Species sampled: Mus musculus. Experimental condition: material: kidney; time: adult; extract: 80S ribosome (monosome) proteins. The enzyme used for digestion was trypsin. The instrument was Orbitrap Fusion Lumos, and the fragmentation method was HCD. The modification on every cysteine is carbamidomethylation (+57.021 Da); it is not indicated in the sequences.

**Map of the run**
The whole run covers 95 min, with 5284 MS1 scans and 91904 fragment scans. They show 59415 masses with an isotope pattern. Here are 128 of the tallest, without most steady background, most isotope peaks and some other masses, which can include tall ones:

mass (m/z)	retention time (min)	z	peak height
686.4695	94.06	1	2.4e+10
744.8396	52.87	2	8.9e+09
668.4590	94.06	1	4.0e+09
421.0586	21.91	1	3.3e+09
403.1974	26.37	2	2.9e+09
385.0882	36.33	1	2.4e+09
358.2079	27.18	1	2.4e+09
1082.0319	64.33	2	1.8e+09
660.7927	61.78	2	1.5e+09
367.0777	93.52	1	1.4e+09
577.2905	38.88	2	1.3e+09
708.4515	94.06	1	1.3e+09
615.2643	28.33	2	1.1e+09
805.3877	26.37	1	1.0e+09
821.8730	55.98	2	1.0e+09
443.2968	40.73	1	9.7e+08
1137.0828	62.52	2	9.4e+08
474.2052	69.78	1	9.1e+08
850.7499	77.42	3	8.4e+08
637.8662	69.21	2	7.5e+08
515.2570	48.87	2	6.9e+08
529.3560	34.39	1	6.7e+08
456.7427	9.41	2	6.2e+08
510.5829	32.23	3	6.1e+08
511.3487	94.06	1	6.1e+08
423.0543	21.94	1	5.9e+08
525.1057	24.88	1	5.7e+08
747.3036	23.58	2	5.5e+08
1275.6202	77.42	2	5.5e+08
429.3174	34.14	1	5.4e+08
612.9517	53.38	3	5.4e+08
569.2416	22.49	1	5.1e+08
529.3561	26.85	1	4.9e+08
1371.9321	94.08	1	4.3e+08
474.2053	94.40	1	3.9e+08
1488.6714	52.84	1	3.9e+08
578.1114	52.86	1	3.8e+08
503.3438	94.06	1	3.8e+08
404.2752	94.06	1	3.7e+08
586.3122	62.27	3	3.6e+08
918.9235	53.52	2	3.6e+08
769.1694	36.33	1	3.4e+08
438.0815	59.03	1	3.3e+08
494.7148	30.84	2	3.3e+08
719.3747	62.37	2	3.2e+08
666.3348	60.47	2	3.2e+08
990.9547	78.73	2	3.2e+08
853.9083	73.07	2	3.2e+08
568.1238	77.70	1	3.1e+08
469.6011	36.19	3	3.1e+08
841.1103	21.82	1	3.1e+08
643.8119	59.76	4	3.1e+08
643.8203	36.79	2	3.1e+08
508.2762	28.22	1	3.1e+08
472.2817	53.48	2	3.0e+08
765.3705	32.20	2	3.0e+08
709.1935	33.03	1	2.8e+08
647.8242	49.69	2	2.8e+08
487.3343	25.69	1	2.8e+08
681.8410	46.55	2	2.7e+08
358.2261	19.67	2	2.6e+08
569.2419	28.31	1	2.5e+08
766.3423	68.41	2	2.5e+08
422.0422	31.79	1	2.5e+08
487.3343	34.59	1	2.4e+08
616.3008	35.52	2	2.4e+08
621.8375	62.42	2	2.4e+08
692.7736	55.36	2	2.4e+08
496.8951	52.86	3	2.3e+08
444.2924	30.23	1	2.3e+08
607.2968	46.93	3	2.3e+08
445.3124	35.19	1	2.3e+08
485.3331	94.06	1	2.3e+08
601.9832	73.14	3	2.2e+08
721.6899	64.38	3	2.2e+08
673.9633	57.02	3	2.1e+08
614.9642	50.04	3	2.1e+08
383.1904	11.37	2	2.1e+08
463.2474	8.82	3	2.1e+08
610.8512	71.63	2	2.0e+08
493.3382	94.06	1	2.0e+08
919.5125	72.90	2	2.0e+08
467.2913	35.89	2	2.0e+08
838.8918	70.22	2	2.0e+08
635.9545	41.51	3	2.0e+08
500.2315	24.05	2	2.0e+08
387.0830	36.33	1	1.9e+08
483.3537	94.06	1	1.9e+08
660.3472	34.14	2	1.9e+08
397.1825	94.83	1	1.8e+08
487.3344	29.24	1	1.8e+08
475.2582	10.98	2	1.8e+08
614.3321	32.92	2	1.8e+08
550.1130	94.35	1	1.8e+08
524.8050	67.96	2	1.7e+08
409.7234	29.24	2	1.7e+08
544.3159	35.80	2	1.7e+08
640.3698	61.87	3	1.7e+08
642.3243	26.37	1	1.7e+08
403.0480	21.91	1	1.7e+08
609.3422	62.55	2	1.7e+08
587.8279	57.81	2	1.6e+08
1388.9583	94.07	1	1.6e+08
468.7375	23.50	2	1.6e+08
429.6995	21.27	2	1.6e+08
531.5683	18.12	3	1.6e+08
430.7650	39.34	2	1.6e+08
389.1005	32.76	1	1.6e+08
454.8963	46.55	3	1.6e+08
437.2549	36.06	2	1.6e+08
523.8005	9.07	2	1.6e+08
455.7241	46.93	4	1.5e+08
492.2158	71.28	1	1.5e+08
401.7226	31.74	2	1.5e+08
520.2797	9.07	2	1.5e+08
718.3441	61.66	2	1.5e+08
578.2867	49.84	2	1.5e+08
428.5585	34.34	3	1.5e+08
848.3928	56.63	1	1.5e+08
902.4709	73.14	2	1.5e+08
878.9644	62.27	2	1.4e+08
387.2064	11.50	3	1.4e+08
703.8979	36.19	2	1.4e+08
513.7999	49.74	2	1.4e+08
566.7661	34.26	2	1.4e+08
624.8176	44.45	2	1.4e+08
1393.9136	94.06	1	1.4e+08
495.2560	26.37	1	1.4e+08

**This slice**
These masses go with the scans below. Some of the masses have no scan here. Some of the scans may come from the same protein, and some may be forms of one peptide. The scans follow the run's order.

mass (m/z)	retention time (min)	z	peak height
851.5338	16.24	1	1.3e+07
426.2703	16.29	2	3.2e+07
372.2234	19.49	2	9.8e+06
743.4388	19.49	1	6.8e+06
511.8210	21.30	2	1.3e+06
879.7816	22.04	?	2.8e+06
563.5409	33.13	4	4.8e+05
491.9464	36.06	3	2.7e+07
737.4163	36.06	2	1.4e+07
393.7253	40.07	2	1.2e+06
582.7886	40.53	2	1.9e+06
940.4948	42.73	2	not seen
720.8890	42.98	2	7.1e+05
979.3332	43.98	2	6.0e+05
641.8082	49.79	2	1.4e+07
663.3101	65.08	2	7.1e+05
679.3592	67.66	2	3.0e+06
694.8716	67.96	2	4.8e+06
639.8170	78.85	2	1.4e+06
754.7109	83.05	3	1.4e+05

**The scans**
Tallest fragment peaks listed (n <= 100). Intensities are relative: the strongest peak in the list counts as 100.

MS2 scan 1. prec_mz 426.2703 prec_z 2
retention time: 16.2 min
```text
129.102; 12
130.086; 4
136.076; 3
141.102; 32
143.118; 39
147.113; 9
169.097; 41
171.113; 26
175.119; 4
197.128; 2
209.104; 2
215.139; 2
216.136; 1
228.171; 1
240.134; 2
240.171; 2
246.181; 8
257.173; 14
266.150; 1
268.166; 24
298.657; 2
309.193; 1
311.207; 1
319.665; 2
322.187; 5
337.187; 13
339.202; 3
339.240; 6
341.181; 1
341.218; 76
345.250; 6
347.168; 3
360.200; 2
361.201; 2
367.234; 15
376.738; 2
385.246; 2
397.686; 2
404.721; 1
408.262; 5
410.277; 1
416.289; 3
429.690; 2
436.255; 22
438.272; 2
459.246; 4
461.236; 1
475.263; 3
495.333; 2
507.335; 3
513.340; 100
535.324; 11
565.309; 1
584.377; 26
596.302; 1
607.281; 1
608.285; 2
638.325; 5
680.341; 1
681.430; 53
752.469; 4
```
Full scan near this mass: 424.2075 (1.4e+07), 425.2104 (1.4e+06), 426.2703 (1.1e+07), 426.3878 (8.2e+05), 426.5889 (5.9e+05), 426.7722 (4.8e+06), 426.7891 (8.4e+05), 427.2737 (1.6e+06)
Annotation: 147.11 (y1), 246.18 (y2), 345.25 (y3), 416.29 (y4), 513.34 (y5), 257.17 (y5^2), 584.38 (y6), 681.43 (y7), 341.22 (y7^2), 752.47 (y8), 376.74 (y8^2), 171.11 (b2), 268.17 (b3), 339.20 (b4), 436.26 (b5), 129.10 (y1-18), 130.09 (y1-17), 228.17 (y2-18), 143.12 (a2), 240.17 (a3), 311.21 (a4), 408.26 (a5), 141.10 (internal AP-28), 169.10 (internal AP), 240.13 (internal APA), 266.15 (internal PAP), 337.19 (internal APAP), 367.23 (internal PAVV), 535.32 (internal PAPAVV)
Proposed sequence: VAPAPAVVK [firm]

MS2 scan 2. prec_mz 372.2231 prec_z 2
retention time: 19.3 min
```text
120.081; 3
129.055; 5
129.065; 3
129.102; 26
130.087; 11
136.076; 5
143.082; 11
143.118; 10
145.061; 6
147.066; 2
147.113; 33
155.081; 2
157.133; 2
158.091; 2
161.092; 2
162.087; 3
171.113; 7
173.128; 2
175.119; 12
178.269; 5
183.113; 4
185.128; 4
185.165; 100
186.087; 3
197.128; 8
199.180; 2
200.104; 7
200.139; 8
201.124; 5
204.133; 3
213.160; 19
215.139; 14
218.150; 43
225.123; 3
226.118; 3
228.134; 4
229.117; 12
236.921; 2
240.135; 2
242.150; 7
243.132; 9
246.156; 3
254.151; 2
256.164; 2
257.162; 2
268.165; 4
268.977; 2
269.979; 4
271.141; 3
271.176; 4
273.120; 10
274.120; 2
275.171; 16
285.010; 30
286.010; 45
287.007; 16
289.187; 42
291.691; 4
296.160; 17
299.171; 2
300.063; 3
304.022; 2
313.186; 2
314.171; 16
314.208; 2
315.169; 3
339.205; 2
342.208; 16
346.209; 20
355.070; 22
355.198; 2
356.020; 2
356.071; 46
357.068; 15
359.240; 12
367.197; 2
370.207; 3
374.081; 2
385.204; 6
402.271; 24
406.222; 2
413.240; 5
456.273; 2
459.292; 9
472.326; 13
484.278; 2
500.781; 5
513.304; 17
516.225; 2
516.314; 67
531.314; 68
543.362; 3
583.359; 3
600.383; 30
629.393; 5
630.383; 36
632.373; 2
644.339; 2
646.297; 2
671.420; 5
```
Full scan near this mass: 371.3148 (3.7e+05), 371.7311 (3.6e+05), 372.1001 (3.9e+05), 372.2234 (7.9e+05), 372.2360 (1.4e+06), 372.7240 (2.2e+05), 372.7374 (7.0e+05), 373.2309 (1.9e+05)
Annotation: 147.11 (y1), 218.15 (y2), 275.17 (y3), 346.21 (y4), 459.29 (y5), 516.31 (y6), 629.39 (y7), 228.13 (b3), 129.10 (y1-18), 130.09 (y1-17), 201.12 (y2-17), 257.16 (y3-18), 200.14 (a3)
Proposed sequence: GGLGLAGAK [firm]
Apparently also in the isolation window: LVEIAAK, 2+, precursor 372.24. Ions: 213.16 (b2), 289.19 (y3), 402.27 (y4), 531.31 (y5), 630.38 (y6)

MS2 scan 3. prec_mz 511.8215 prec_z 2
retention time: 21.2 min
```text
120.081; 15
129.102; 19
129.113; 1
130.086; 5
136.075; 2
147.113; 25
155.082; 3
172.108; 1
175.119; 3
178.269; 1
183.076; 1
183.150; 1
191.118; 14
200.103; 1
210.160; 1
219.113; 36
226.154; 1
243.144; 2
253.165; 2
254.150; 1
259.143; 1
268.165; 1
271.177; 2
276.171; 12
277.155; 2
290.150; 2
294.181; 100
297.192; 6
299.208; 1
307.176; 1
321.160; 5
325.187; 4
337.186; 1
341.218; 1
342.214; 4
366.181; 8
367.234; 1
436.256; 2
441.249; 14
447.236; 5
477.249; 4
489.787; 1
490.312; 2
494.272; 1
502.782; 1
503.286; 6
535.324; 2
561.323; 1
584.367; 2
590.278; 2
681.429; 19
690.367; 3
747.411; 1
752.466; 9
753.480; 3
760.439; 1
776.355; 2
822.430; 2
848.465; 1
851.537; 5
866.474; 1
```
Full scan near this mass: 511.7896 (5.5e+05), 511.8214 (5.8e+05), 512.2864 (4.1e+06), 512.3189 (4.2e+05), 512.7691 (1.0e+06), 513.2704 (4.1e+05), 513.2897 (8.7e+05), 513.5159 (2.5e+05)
Compared with scan 1, this peptide measures about 171.10 Da heavier. Shared peaks include scan 1's y1, y7, y7^2 and y8. Shifted by that mass: scan 1's b2 to 342.21 (b3 here).
Annotation: 147.11 (y1), 681.43 (y7), 341.22 (y7^2), 752.47 (y8), 851.54 (y9), 172.11 (b1), 271.18 (b2), 342.21 (b3), 129.10 (y1-18), 130.09 (y1-17), 253.17 (b2-18), 254.15 (b2-17), 325.19 (b3-17), 760.44 (b8-17), 268.17 (internal VAP), 337.19 (internal APAP), 367.23 (internal PAVV), 436.26 (internal PAPAV), 535.32 (internal PAPAVV)
Proposed sequence: (carb)-KVAPAPAVVK [good]; or K(carb)VAPAPAVVK [speculative]

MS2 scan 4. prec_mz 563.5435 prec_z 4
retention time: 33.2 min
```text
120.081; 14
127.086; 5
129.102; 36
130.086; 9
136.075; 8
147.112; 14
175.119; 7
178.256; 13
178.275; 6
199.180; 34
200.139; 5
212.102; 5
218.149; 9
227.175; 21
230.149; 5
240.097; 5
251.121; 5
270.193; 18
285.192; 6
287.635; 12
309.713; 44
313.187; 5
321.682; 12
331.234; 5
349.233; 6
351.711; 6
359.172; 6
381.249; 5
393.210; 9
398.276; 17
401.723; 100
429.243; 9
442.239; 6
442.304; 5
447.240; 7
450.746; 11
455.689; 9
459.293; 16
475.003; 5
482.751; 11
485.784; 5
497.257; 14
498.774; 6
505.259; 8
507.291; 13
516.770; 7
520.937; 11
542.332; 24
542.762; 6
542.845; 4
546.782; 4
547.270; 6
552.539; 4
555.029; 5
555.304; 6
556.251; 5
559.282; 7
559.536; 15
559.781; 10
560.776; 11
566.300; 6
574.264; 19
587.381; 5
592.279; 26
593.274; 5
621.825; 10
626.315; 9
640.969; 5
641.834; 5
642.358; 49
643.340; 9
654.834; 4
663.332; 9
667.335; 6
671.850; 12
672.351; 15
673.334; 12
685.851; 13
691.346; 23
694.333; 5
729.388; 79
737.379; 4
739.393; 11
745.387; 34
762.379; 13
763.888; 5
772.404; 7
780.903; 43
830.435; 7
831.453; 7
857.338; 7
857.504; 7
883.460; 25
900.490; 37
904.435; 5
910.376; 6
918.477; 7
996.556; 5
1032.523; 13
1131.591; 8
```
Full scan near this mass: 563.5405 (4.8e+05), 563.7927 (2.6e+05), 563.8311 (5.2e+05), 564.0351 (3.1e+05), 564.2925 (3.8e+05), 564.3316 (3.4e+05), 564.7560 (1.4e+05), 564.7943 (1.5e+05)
Annotation: 147.11 (y1), 218.15 (y2), 331.23 (y3), 459.29 (y5), 587.38 (y6), 351.71 (y7^2), 831.45 (y8), 918.48 (y9), 1032.52 (y10), 516.77 (y10^2), 1131.59 (y11), 566.30 (y11^2), 671.85 (y13^2), 745.39 (y14^2), 497.26 (y14^3), 780.90 (y15^2), 520.94 (y15^3), 830.44 (y16^2), 230.15 (b2), 592.28 (b5), 691.35 (b6), 762.38 (b7), 560.78 (b10^2), 667.34 (b12^2), 640.97 (b18^3), 129.10 (y1-18), 130.09 (y1-17), 200.14 (y2-18), 900.49 (y9-18), 450.75 (y9-18^2), 621.83 (y12-17^2), 663.33 (y13-17^2), 574.26 (b5-18), 287.64 (b5-18^2), 673.33 (b6-18), 559.28 (prec-17^4), 313.19 (internal GALA), 359.17 (internal FT(-h2o)Q), 120.08 (imm(F)), 559.54 (prec-17^4+i), 672.35 (y13^2+i)
Proposed sequence: KTCTTVAFT(-h2o)QVNSEDKGALAK [good]

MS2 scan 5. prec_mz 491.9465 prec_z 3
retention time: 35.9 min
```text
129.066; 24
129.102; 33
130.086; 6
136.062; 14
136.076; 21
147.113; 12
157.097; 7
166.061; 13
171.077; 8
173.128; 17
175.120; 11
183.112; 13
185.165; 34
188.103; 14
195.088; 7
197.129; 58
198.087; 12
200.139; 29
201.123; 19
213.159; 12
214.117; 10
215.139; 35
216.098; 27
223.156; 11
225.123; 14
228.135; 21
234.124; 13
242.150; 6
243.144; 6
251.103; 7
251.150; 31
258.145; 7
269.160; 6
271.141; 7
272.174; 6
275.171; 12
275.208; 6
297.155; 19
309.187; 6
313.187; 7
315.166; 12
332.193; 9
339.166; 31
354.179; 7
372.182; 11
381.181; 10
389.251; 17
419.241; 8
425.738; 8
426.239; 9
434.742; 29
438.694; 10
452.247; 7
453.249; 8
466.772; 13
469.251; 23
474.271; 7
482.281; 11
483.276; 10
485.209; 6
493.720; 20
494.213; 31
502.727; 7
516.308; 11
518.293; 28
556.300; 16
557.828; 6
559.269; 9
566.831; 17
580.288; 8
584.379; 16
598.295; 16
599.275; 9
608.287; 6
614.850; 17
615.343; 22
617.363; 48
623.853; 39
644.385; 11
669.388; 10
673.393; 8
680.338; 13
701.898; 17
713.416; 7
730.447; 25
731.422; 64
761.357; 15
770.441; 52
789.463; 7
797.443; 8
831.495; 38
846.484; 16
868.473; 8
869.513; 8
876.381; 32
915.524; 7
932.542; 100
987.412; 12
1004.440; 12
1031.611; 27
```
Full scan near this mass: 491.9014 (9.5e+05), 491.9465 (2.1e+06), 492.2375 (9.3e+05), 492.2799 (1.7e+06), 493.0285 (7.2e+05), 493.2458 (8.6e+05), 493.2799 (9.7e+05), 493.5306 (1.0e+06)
Annotation: 147.11 (y1), 275.21 (y2), 389.25 (y3), 518.29 (y4), 617.36 (y5), 309.19 (y5^2), 730.45 (y6), 831.50 (y7), 932.54 (y8), 466.77 (y8^2), 1031.61 (y9), 516.31 (y9^2), 566.83 (y10^2), 623.85 (y11^2), 673.39 (y12^2), 701.90 (y13^2), 129.07 (b2), 228.14 (b3), 129.10 (y1-18), 130.09 (y1-17), 713.42 (y6-17), 557.83 (y10-18^2), 614.85 (y11-18^2), 615.34 (y11-17^2), 200.14 (a3), 271.14 (internal GVN), 297.16 (internal VNT-18), 315.17 (internal VNT)
Proposed sequence: AGVNTVTTLVENKK [firm]
Apparently also in the isolation window: LAQIHFPR, 2+, precursor 491.28. Ions: 175.12 (y1), 272.17 (y2), 313.19 (b3), 419.24 (y3), 556.30 (y4), 669.39 (y5), 797.44 (y6), 868.47 (y7)

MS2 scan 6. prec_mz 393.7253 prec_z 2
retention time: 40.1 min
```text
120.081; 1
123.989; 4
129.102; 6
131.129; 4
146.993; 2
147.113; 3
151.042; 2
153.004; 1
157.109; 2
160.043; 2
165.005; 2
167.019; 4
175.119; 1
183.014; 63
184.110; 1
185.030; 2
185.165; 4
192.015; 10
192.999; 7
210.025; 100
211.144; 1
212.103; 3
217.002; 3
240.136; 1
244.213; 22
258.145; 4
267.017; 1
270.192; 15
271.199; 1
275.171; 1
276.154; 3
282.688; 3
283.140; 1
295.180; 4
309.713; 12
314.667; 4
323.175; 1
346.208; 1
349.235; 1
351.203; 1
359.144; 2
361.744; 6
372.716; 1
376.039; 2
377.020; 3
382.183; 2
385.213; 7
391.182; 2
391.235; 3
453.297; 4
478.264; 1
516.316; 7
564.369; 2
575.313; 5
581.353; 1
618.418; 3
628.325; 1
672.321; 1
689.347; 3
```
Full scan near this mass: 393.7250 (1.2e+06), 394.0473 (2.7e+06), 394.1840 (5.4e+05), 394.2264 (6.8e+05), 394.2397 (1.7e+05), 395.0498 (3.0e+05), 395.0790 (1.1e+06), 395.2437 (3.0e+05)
Annotation: 147.11 (y1), 275.17 (y3), 346.21 (y4), 516.32 (y6), 129.10 (y1-18), 258.15 (y3-17), 385.21 (prec-17^2)
Proposed sequence: (carb)-GGLGLAGAK [speculative]

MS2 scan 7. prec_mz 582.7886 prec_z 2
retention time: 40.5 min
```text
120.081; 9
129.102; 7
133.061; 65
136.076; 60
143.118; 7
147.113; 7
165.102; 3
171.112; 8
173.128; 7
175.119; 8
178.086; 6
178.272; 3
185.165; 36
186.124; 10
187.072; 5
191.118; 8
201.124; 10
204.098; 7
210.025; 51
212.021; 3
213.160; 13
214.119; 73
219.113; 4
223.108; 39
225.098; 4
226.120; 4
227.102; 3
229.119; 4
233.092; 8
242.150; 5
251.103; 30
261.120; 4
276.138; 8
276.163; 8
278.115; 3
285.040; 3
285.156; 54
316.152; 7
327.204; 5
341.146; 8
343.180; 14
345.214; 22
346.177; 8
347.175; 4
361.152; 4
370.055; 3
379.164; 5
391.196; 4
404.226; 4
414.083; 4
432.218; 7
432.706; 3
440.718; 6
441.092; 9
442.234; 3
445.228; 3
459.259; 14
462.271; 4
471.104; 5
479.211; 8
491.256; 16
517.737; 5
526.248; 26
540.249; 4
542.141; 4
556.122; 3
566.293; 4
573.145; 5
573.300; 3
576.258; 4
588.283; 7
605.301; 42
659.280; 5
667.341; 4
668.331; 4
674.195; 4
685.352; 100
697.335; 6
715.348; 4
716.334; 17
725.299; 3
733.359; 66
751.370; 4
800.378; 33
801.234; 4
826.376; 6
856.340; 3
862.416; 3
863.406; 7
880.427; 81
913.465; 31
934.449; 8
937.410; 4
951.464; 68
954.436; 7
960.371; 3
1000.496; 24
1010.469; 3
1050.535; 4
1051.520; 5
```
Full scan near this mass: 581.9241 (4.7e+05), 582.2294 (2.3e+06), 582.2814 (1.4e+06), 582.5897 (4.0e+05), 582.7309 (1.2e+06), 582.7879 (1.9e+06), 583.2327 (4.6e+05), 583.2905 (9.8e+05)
Annotation: 175.12 (y1), 276.16 (y2), 404.23 (y3), 491.26 (y4), 605.30 (y5), 733.36 (y6), 880.43 (y7), 440.72 (y7^2), 951.46 (y8), 1050.54 (y9), 214.12 (b2), 285.16 (b3), 715.35 (y6-18), 716.33 (y6-17), 862.42 (y7-18), 863.41 (y7-17), 186.12 (a2), 347.18 (internal AFQ), 120.08 (imm(F))
Proposed sequence: (carb)-AVAFQNSQTR [good]

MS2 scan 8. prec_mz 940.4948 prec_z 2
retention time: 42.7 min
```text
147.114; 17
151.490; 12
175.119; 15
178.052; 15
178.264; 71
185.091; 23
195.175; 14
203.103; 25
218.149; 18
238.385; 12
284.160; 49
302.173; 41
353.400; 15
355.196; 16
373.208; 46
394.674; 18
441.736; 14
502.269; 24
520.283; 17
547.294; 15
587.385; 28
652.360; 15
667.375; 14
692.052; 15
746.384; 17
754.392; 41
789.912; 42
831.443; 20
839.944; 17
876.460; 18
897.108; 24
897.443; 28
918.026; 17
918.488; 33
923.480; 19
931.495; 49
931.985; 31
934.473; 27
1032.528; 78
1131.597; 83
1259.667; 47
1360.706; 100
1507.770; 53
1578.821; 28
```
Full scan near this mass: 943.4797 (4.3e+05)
Compared with scan 4, the neutral mass is about 371.17 Da lighter. Recurring here: that scan's y1, y2, y6, y8, y9, y10 and y11.
Annotation: 147.11 (y1), 218.15 (y2), 587.39 (y6), 831.44 (y8), 918.49 (y9), 1032.53 (y10), 1131.60 (y11), 1259.67 (y12), 1360.71 (y13), 1507.77 (y14), 754.39 (y14^2), 1578.82 (y15), 789.91 (y15^2), 203.10 (b2), 302.17 (b3), 373.21 (b4), 520.28 (b5), 185.09 (b2-18), 284.16 (b3-18), 355.20 (b4-18), 502.27 (b5-18), 931.50 (prec-18^2), 931.99 (prec-17^2)
Proposed sequence: TTVAFTQVNSEDKGALAK [firm]

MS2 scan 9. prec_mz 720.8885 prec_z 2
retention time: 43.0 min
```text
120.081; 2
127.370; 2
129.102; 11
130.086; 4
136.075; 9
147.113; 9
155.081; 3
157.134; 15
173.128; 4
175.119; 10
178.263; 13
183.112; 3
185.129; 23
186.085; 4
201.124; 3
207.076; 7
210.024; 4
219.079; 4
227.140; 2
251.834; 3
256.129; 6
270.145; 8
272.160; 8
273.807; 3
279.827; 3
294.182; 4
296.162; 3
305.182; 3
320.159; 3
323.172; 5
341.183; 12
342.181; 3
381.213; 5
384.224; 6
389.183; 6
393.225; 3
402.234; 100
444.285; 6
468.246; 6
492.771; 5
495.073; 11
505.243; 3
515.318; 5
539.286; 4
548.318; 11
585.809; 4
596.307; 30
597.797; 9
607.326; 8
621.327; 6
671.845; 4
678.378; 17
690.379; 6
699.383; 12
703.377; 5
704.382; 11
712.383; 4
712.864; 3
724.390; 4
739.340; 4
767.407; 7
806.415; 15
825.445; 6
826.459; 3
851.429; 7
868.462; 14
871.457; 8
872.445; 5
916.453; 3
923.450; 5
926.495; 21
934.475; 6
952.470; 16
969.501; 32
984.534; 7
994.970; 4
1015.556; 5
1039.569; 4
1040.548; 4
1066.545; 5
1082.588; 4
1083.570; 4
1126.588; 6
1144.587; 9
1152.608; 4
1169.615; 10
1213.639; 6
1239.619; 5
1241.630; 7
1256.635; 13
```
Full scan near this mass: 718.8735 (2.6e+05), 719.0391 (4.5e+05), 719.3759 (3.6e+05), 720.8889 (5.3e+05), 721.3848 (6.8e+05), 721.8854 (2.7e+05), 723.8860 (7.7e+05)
Annotation: 147.11 (y1), 294.18 (y2), 381.21 (y3), 468.25 (y4), 539.29 (y5), 596.31 (y6), 767.41 (y7), 868.46 (y8), 969.50 (y9), 1082.59 (y10), 1169.62 (y11), 1256.64 (y12), 185.13 (b2), 272.16 (b3), 129.10 (y1-18), 130.09 (y1-17), 851.43 (y8-17), 952.47 (y9-17), 1239.62 (y12-17), 341.18 (b4-18), 157.13 (a2), 712.38 (prec-17^2), 120.08 (imm(F))
Proposed sequence: LASSLTTK(carb)GASSFK [good]

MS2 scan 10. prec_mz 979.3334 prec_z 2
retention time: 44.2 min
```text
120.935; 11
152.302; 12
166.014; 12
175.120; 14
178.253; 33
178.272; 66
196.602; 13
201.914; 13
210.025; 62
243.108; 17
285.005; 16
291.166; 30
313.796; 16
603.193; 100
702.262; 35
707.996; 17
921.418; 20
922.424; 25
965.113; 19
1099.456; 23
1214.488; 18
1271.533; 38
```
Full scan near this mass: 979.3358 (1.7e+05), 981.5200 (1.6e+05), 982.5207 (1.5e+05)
Annotation: -
Proposed sequence: unidentified

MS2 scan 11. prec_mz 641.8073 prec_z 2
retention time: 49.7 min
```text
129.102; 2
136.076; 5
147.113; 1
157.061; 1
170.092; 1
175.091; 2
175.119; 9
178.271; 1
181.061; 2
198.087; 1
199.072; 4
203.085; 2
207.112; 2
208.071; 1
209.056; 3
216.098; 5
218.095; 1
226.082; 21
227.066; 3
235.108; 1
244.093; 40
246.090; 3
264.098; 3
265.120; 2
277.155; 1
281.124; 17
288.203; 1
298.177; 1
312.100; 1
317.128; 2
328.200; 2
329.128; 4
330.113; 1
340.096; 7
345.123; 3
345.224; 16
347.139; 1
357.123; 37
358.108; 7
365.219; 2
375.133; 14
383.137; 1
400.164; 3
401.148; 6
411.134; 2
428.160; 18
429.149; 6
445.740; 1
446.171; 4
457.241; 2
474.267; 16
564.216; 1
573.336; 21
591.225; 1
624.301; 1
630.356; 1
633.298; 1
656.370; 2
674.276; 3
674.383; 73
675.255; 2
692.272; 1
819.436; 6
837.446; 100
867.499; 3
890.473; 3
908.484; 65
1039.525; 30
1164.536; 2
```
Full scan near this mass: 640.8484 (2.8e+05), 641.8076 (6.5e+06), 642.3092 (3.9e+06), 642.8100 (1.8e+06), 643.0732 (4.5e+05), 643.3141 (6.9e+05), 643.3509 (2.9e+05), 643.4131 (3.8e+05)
Annotation: 175.12 (y1), 288.20 (y2), 345.22 (y3), 474.27 (y4), 573.34 (y5), 674.38 (y6), 837.45 (y7), 908.48 (y8), 1039.53 (y9), 244.09 (b2), 375.13 (b3), 446.17 (b4), 328.20 (y3-17), 457.24 (y4-17), 656.37 (y6-18), 819.44 (y7-18), 890.47 (y8-18), 445.74 (y8-18^2), 226.08 (b2-18), 227.07 (b2-17), 357.12 (b3-18), 358.11 (b3-17), 428.16 (b4-18), 591.23 (b5-18), 692.27 (b6-18), 216.10 (a2), 347.14 (a3), 633.30 (prec-17^2), 175.09 (internal MA-28), 203.09 (internal MA), 207.11 (internal AY-28), 218.10 (internal NM-28), 235.11 (internal AY), 246.09 (internal NM), 265.12 (internal YT), 317.13 (internal NMA), 136.08 (imm(Y))
Proposed sequence: ENMAYTVEGIR [firm]

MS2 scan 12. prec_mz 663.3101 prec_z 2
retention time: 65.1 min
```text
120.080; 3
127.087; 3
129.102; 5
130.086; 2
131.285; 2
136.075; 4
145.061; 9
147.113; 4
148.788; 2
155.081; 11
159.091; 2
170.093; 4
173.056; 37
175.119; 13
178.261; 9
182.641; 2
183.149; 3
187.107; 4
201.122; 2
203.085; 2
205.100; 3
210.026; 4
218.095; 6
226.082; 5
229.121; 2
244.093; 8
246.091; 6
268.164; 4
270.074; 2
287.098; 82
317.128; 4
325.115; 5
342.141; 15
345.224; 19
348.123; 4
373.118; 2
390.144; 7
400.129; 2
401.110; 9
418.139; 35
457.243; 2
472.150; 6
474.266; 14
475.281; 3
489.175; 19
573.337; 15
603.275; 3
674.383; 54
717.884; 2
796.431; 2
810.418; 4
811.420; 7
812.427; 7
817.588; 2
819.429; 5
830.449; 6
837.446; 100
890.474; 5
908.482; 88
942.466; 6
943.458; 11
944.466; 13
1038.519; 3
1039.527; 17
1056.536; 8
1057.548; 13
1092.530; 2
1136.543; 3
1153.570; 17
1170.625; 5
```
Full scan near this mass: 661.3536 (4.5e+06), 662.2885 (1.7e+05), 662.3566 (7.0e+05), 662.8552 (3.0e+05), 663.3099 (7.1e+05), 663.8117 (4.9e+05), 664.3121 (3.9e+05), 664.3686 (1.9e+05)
Compared with scan 11, this peptide measures about 43.01 Da heavier. Recurring here: that scan's y1, y3, y4, y5, y6, y7, y8 and y9. Shifted by that mass: that scan's b2 to 287.10, b3 to 418.14, b4 to 489.18.
Annotation: 175.12 (y1), 345.22 (y3), 474.27 (y4), 573.34 (y5), 674.38 (y6), 837.45 (y7), 908.48 (y8), 1039.53 (y9), 1153.57 (y10), 173.06 (b1), 287.10 (b2), 418.14 (b3), 489.18 (b4), 457.24 (y4-17), 819.43 (y7-18), 890.47 (y8-18), 1136.54 (y10-17), 270.07 (b2-17), 400.13 (b3-18), 401.11 (b3-17), 472.15 (b4-17), 145.06 (a1), 390.14 (a3), 201.12 (internal TV), 203.09 (internal MA), 218.10 (internal NM-28), 246.09 (internal NM), 317.13 (internal NMA), 136.08 (imm(Y))
Proposed sequence: (carb)-ENMAYTVEGIR [good]

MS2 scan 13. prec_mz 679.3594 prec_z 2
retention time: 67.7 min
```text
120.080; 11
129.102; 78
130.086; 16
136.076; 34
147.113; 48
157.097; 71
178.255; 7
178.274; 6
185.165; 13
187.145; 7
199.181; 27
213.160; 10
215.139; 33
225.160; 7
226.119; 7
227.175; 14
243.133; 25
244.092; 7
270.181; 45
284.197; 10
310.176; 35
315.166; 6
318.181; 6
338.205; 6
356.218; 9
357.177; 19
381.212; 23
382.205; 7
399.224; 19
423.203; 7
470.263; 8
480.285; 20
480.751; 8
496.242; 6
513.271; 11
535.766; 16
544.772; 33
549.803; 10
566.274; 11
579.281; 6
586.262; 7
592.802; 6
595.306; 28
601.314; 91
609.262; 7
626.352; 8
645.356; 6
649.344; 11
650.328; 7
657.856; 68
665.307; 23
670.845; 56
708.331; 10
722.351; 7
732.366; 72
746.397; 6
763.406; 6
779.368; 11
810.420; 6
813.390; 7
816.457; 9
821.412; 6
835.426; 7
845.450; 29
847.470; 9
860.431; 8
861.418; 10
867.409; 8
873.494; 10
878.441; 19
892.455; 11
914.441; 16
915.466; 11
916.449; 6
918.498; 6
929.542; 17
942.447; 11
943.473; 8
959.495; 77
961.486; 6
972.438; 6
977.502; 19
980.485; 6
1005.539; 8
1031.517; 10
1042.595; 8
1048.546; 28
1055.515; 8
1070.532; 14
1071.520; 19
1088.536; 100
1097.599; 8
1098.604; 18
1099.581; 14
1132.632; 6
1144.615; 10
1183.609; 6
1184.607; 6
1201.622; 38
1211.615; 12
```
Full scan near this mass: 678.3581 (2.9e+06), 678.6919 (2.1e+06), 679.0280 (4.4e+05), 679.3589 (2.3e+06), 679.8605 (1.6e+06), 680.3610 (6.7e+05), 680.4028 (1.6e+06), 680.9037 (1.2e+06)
Annotation: 147.11 (y1), 310.18 (y2), 381.21 (y3), 480.29 (y4), 595.31 (y5), 732.37 (y6), 845.45 (y7), 959.50 (y8), 1088.54 (y9), 544.77 (y9^2), 1201.62 (y10), 601.31 (y10^2), 157.10 (b1), 270.18 (b2), 399.22 (b3), 513.27 (b4), 626.35 (b5), 763.41 (b6), 382.21 (b6^2), 878.44 (b7), 977.50 (b8), 1048.55 (b9), 1211.62 (b10), 130.09 (y1-17), 1070.53 (y9-18), 1071.52 (y9-17), 535.77 (y9-18^2), 1183.61 (y10-18), 592.80 (y10-17^2), 496.24 (b4-17), 860.43 (b7-18), 861.42 (b7-17), 1031.52 (b9-17), 129.10 (a1), 670.85 (prec-17^2), 215.14 (internal IE-28), 243.13 (internal IE), 244.09 (internal EN), 357.18 (internal IEN), 470.26 (internal IENL), 136.08 (imm(Y)), 1184.61 (y10-18+i)
Proposed sequence: (carb)-IIENLHDVAYK [fair]

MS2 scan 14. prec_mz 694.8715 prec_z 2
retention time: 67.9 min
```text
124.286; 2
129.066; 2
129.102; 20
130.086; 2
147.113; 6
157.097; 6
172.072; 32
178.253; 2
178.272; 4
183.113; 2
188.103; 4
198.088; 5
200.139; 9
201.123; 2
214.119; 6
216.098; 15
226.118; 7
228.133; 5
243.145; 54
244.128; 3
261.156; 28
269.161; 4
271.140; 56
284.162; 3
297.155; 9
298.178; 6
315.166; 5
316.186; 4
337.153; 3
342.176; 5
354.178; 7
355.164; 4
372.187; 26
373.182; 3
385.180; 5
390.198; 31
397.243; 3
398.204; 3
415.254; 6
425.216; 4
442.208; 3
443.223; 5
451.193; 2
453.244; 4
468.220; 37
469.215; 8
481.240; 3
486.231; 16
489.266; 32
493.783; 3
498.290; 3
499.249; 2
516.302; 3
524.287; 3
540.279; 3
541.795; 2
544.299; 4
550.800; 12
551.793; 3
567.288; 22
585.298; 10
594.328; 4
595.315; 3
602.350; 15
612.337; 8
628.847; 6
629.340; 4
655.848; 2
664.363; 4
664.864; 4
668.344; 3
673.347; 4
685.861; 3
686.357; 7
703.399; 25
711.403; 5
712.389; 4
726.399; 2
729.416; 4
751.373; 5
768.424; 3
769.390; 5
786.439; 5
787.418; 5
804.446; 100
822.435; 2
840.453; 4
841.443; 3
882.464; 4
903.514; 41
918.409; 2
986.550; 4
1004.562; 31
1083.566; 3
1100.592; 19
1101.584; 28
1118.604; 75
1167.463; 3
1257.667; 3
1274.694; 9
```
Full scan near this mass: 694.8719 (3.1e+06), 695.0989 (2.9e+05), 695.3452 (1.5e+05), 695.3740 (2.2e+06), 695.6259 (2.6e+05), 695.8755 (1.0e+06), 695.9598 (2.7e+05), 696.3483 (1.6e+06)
Annotation: 147.11 (y1), 261.16 (y2), 390.20 (y3), 489.27 (y4), 602.35 (y5), 703.40 (y6), 804.45 (y7), 903.51 (y8), 1004.56 (y9), 1118.60 (y10), 1274.69 (y12), 172.07 (b2), 271.14 (b3), 385.18 (b4), 486.23 (b5), 585.30 (b6), 129.10 (y1-18), 130.09 (y1-17), 244.13 (y2-17), 372.19 (y3-18), 786.44 (y7-18), 787.42 (y7-17), 986.55 (y9-18), 493.78 (y9-18^2), 1100.59 (y10-18), 1101.58 (y10-17), 550.80 (y10-18^2), 1257.67 (y12-17), 628.85 (y12-18^2), 629.34 (y12-17^2), 468.22 (b5-18), 567.29 (b6-18), 769.39 (b8-18), 882.46 (b9-18), 243.15 (a3), 685.86 (prec-18^2), 157.10 (internal GV), 183.11 (internal TV-18), 188.10 (internal NT-28), 198.09 (internal NT-18), 201.12 (internal TV), 214.12 (internal VN), 216.10 (internal NT), 297.16 (internal VNT-18), 298.18 (internal TTL-18), 315.17 (internal VNT), 316.19 (internal TTL), 415.25 (internal VTTL)
Proposed sequence: (carb)-AGVNTVTTLVENK [good]

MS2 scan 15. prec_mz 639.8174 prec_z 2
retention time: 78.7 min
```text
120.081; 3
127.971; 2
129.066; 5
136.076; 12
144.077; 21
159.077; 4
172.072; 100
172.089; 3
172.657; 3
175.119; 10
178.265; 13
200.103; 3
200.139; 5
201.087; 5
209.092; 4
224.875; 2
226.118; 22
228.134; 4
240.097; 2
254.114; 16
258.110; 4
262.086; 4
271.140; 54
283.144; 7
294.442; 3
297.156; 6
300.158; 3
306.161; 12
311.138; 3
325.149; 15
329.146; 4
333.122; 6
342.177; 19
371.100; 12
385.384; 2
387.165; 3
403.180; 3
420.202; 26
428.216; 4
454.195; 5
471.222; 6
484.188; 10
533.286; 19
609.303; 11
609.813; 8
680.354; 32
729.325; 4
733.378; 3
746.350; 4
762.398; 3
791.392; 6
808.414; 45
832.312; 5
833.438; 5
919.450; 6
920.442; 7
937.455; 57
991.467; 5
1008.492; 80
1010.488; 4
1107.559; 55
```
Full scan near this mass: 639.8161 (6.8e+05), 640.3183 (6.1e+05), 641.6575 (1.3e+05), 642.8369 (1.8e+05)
Annotation: 175.12 (y1), 306.16 (y2), 420.20 (y3), 533.29 (y4), 680.35 (y5), 808.41 (y6), 937.46 (y7), 1008.49 (y8), 1107.56 (y9), 172.07 (b1), 271.14 (b2), 342.18 (b3), 471.22 (b4), 746.35 (b6), 403.18 (y3-17), 791.39 (y6-17), 919.45 (y7-18), 991.47 (y8-17), 254.11 (b2-17), 325.15 (b3-17), 454.20 (b4-17), 729.33 (b6-17), 144.08 (a1), 200.14 (internal LN-28), 201.09 (internal AE), 228.13 (internal LN), 240.10 (internal EQ-18), 258.11 (internal EQ), 300.16 (internal VAE), 329.15 (internal AEQ), 428.22 (internal VAEQ), 120.08 (imm(F))
Proposed sequence: (carb)-QVAEQFLNMR [good]

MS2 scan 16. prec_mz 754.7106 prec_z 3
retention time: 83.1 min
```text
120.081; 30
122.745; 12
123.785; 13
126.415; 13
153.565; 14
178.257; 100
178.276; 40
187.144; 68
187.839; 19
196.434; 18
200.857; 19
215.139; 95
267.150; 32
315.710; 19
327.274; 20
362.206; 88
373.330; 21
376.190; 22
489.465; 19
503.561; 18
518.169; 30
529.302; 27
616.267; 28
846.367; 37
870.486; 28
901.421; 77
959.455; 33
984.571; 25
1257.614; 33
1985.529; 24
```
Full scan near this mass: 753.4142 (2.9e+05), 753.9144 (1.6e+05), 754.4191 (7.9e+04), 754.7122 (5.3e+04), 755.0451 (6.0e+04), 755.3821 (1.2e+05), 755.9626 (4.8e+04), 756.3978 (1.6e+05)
Annotation: 846.37 (y7), 959.46 (y8), 1257.61 (y11), 901.42 (y16^2), 215.14 (b2), 362.21 (b3), 187.14 (a2), 120.08 (imm(F))
Proposed sequence: TLFVPTNTMANLISVMGHCR [good]

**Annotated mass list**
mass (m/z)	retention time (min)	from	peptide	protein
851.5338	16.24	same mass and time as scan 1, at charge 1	VAPAPAVVK	Rpl7a
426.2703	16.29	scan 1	VAPAPAVVK	Rpl7a
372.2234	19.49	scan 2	GGLGLAGAK	Uqcrc2
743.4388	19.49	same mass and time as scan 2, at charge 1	GGLGLAGAK	Uqcrc2
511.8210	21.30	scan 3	(carb)-KVAPAPAVVK (site uncertain)	Rpl7a
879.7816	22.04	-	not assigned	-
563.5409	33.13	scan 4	KTCTTVAFT(-h2o)QVNSEDKGALAK	Rpl7a
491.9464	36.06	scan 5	AGVNTVTTLVENKK	Rpl7a
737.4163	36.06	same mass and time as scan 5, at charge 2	AGVNTVTTLVENKK	Rpl7a
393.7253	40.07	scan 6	(carb)-GGLGLAGAK (only a guess)	Uqcrc2, if the peptide is right
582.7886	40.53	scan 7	(carb)-AVAFQNSQTR	Uqcrc2
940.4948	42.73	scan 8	TTVAFTQVNSEDKGALAK	Rpl7a
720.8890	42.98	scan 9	LASSLTTK(carb)GASSFK	Uqcrc2
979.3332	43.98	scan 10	not assigned	-
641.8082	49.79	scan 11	ENMAYTVEGIR	Uqcrc2
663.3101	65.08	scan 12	(carb)-ENMAYTVEGIR	Uqcrc2
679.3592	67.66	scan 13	(carb)-IIENLHDVAYK (uncertain)	Uqcrc2, if the peptide is right
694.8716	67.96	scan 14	(carb)-AGVNTVTTLVENK	Rpl7a
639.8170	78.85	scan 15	(carb)-QVAEQFLNMR	Uqcrc2
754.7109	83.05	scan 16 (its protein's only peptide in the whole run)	TLFVPTNTMANLISVMGHCR	Tha1 (rests on one peptide)

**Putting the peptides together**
- Scans 1, 3, 4, 5, 8 and 14: 6 peptides of Large ribosomal subunit protein eL8 (Rpl7a, P12970). These scans cover residues 11-20, 138-151 and 197-217 of its 266 residues.
- Scans 2, 7, 9, 11, 12 and 15: 5 peptides of Cytochrome b-c1 complex subunit 2, mitochondrial (Uqcrc2, Q9DB77). These scans cover residues 85-98, 117-127, 163-172 and 232-250 of its 453 residues. Scans 6 and 13 may belong here too.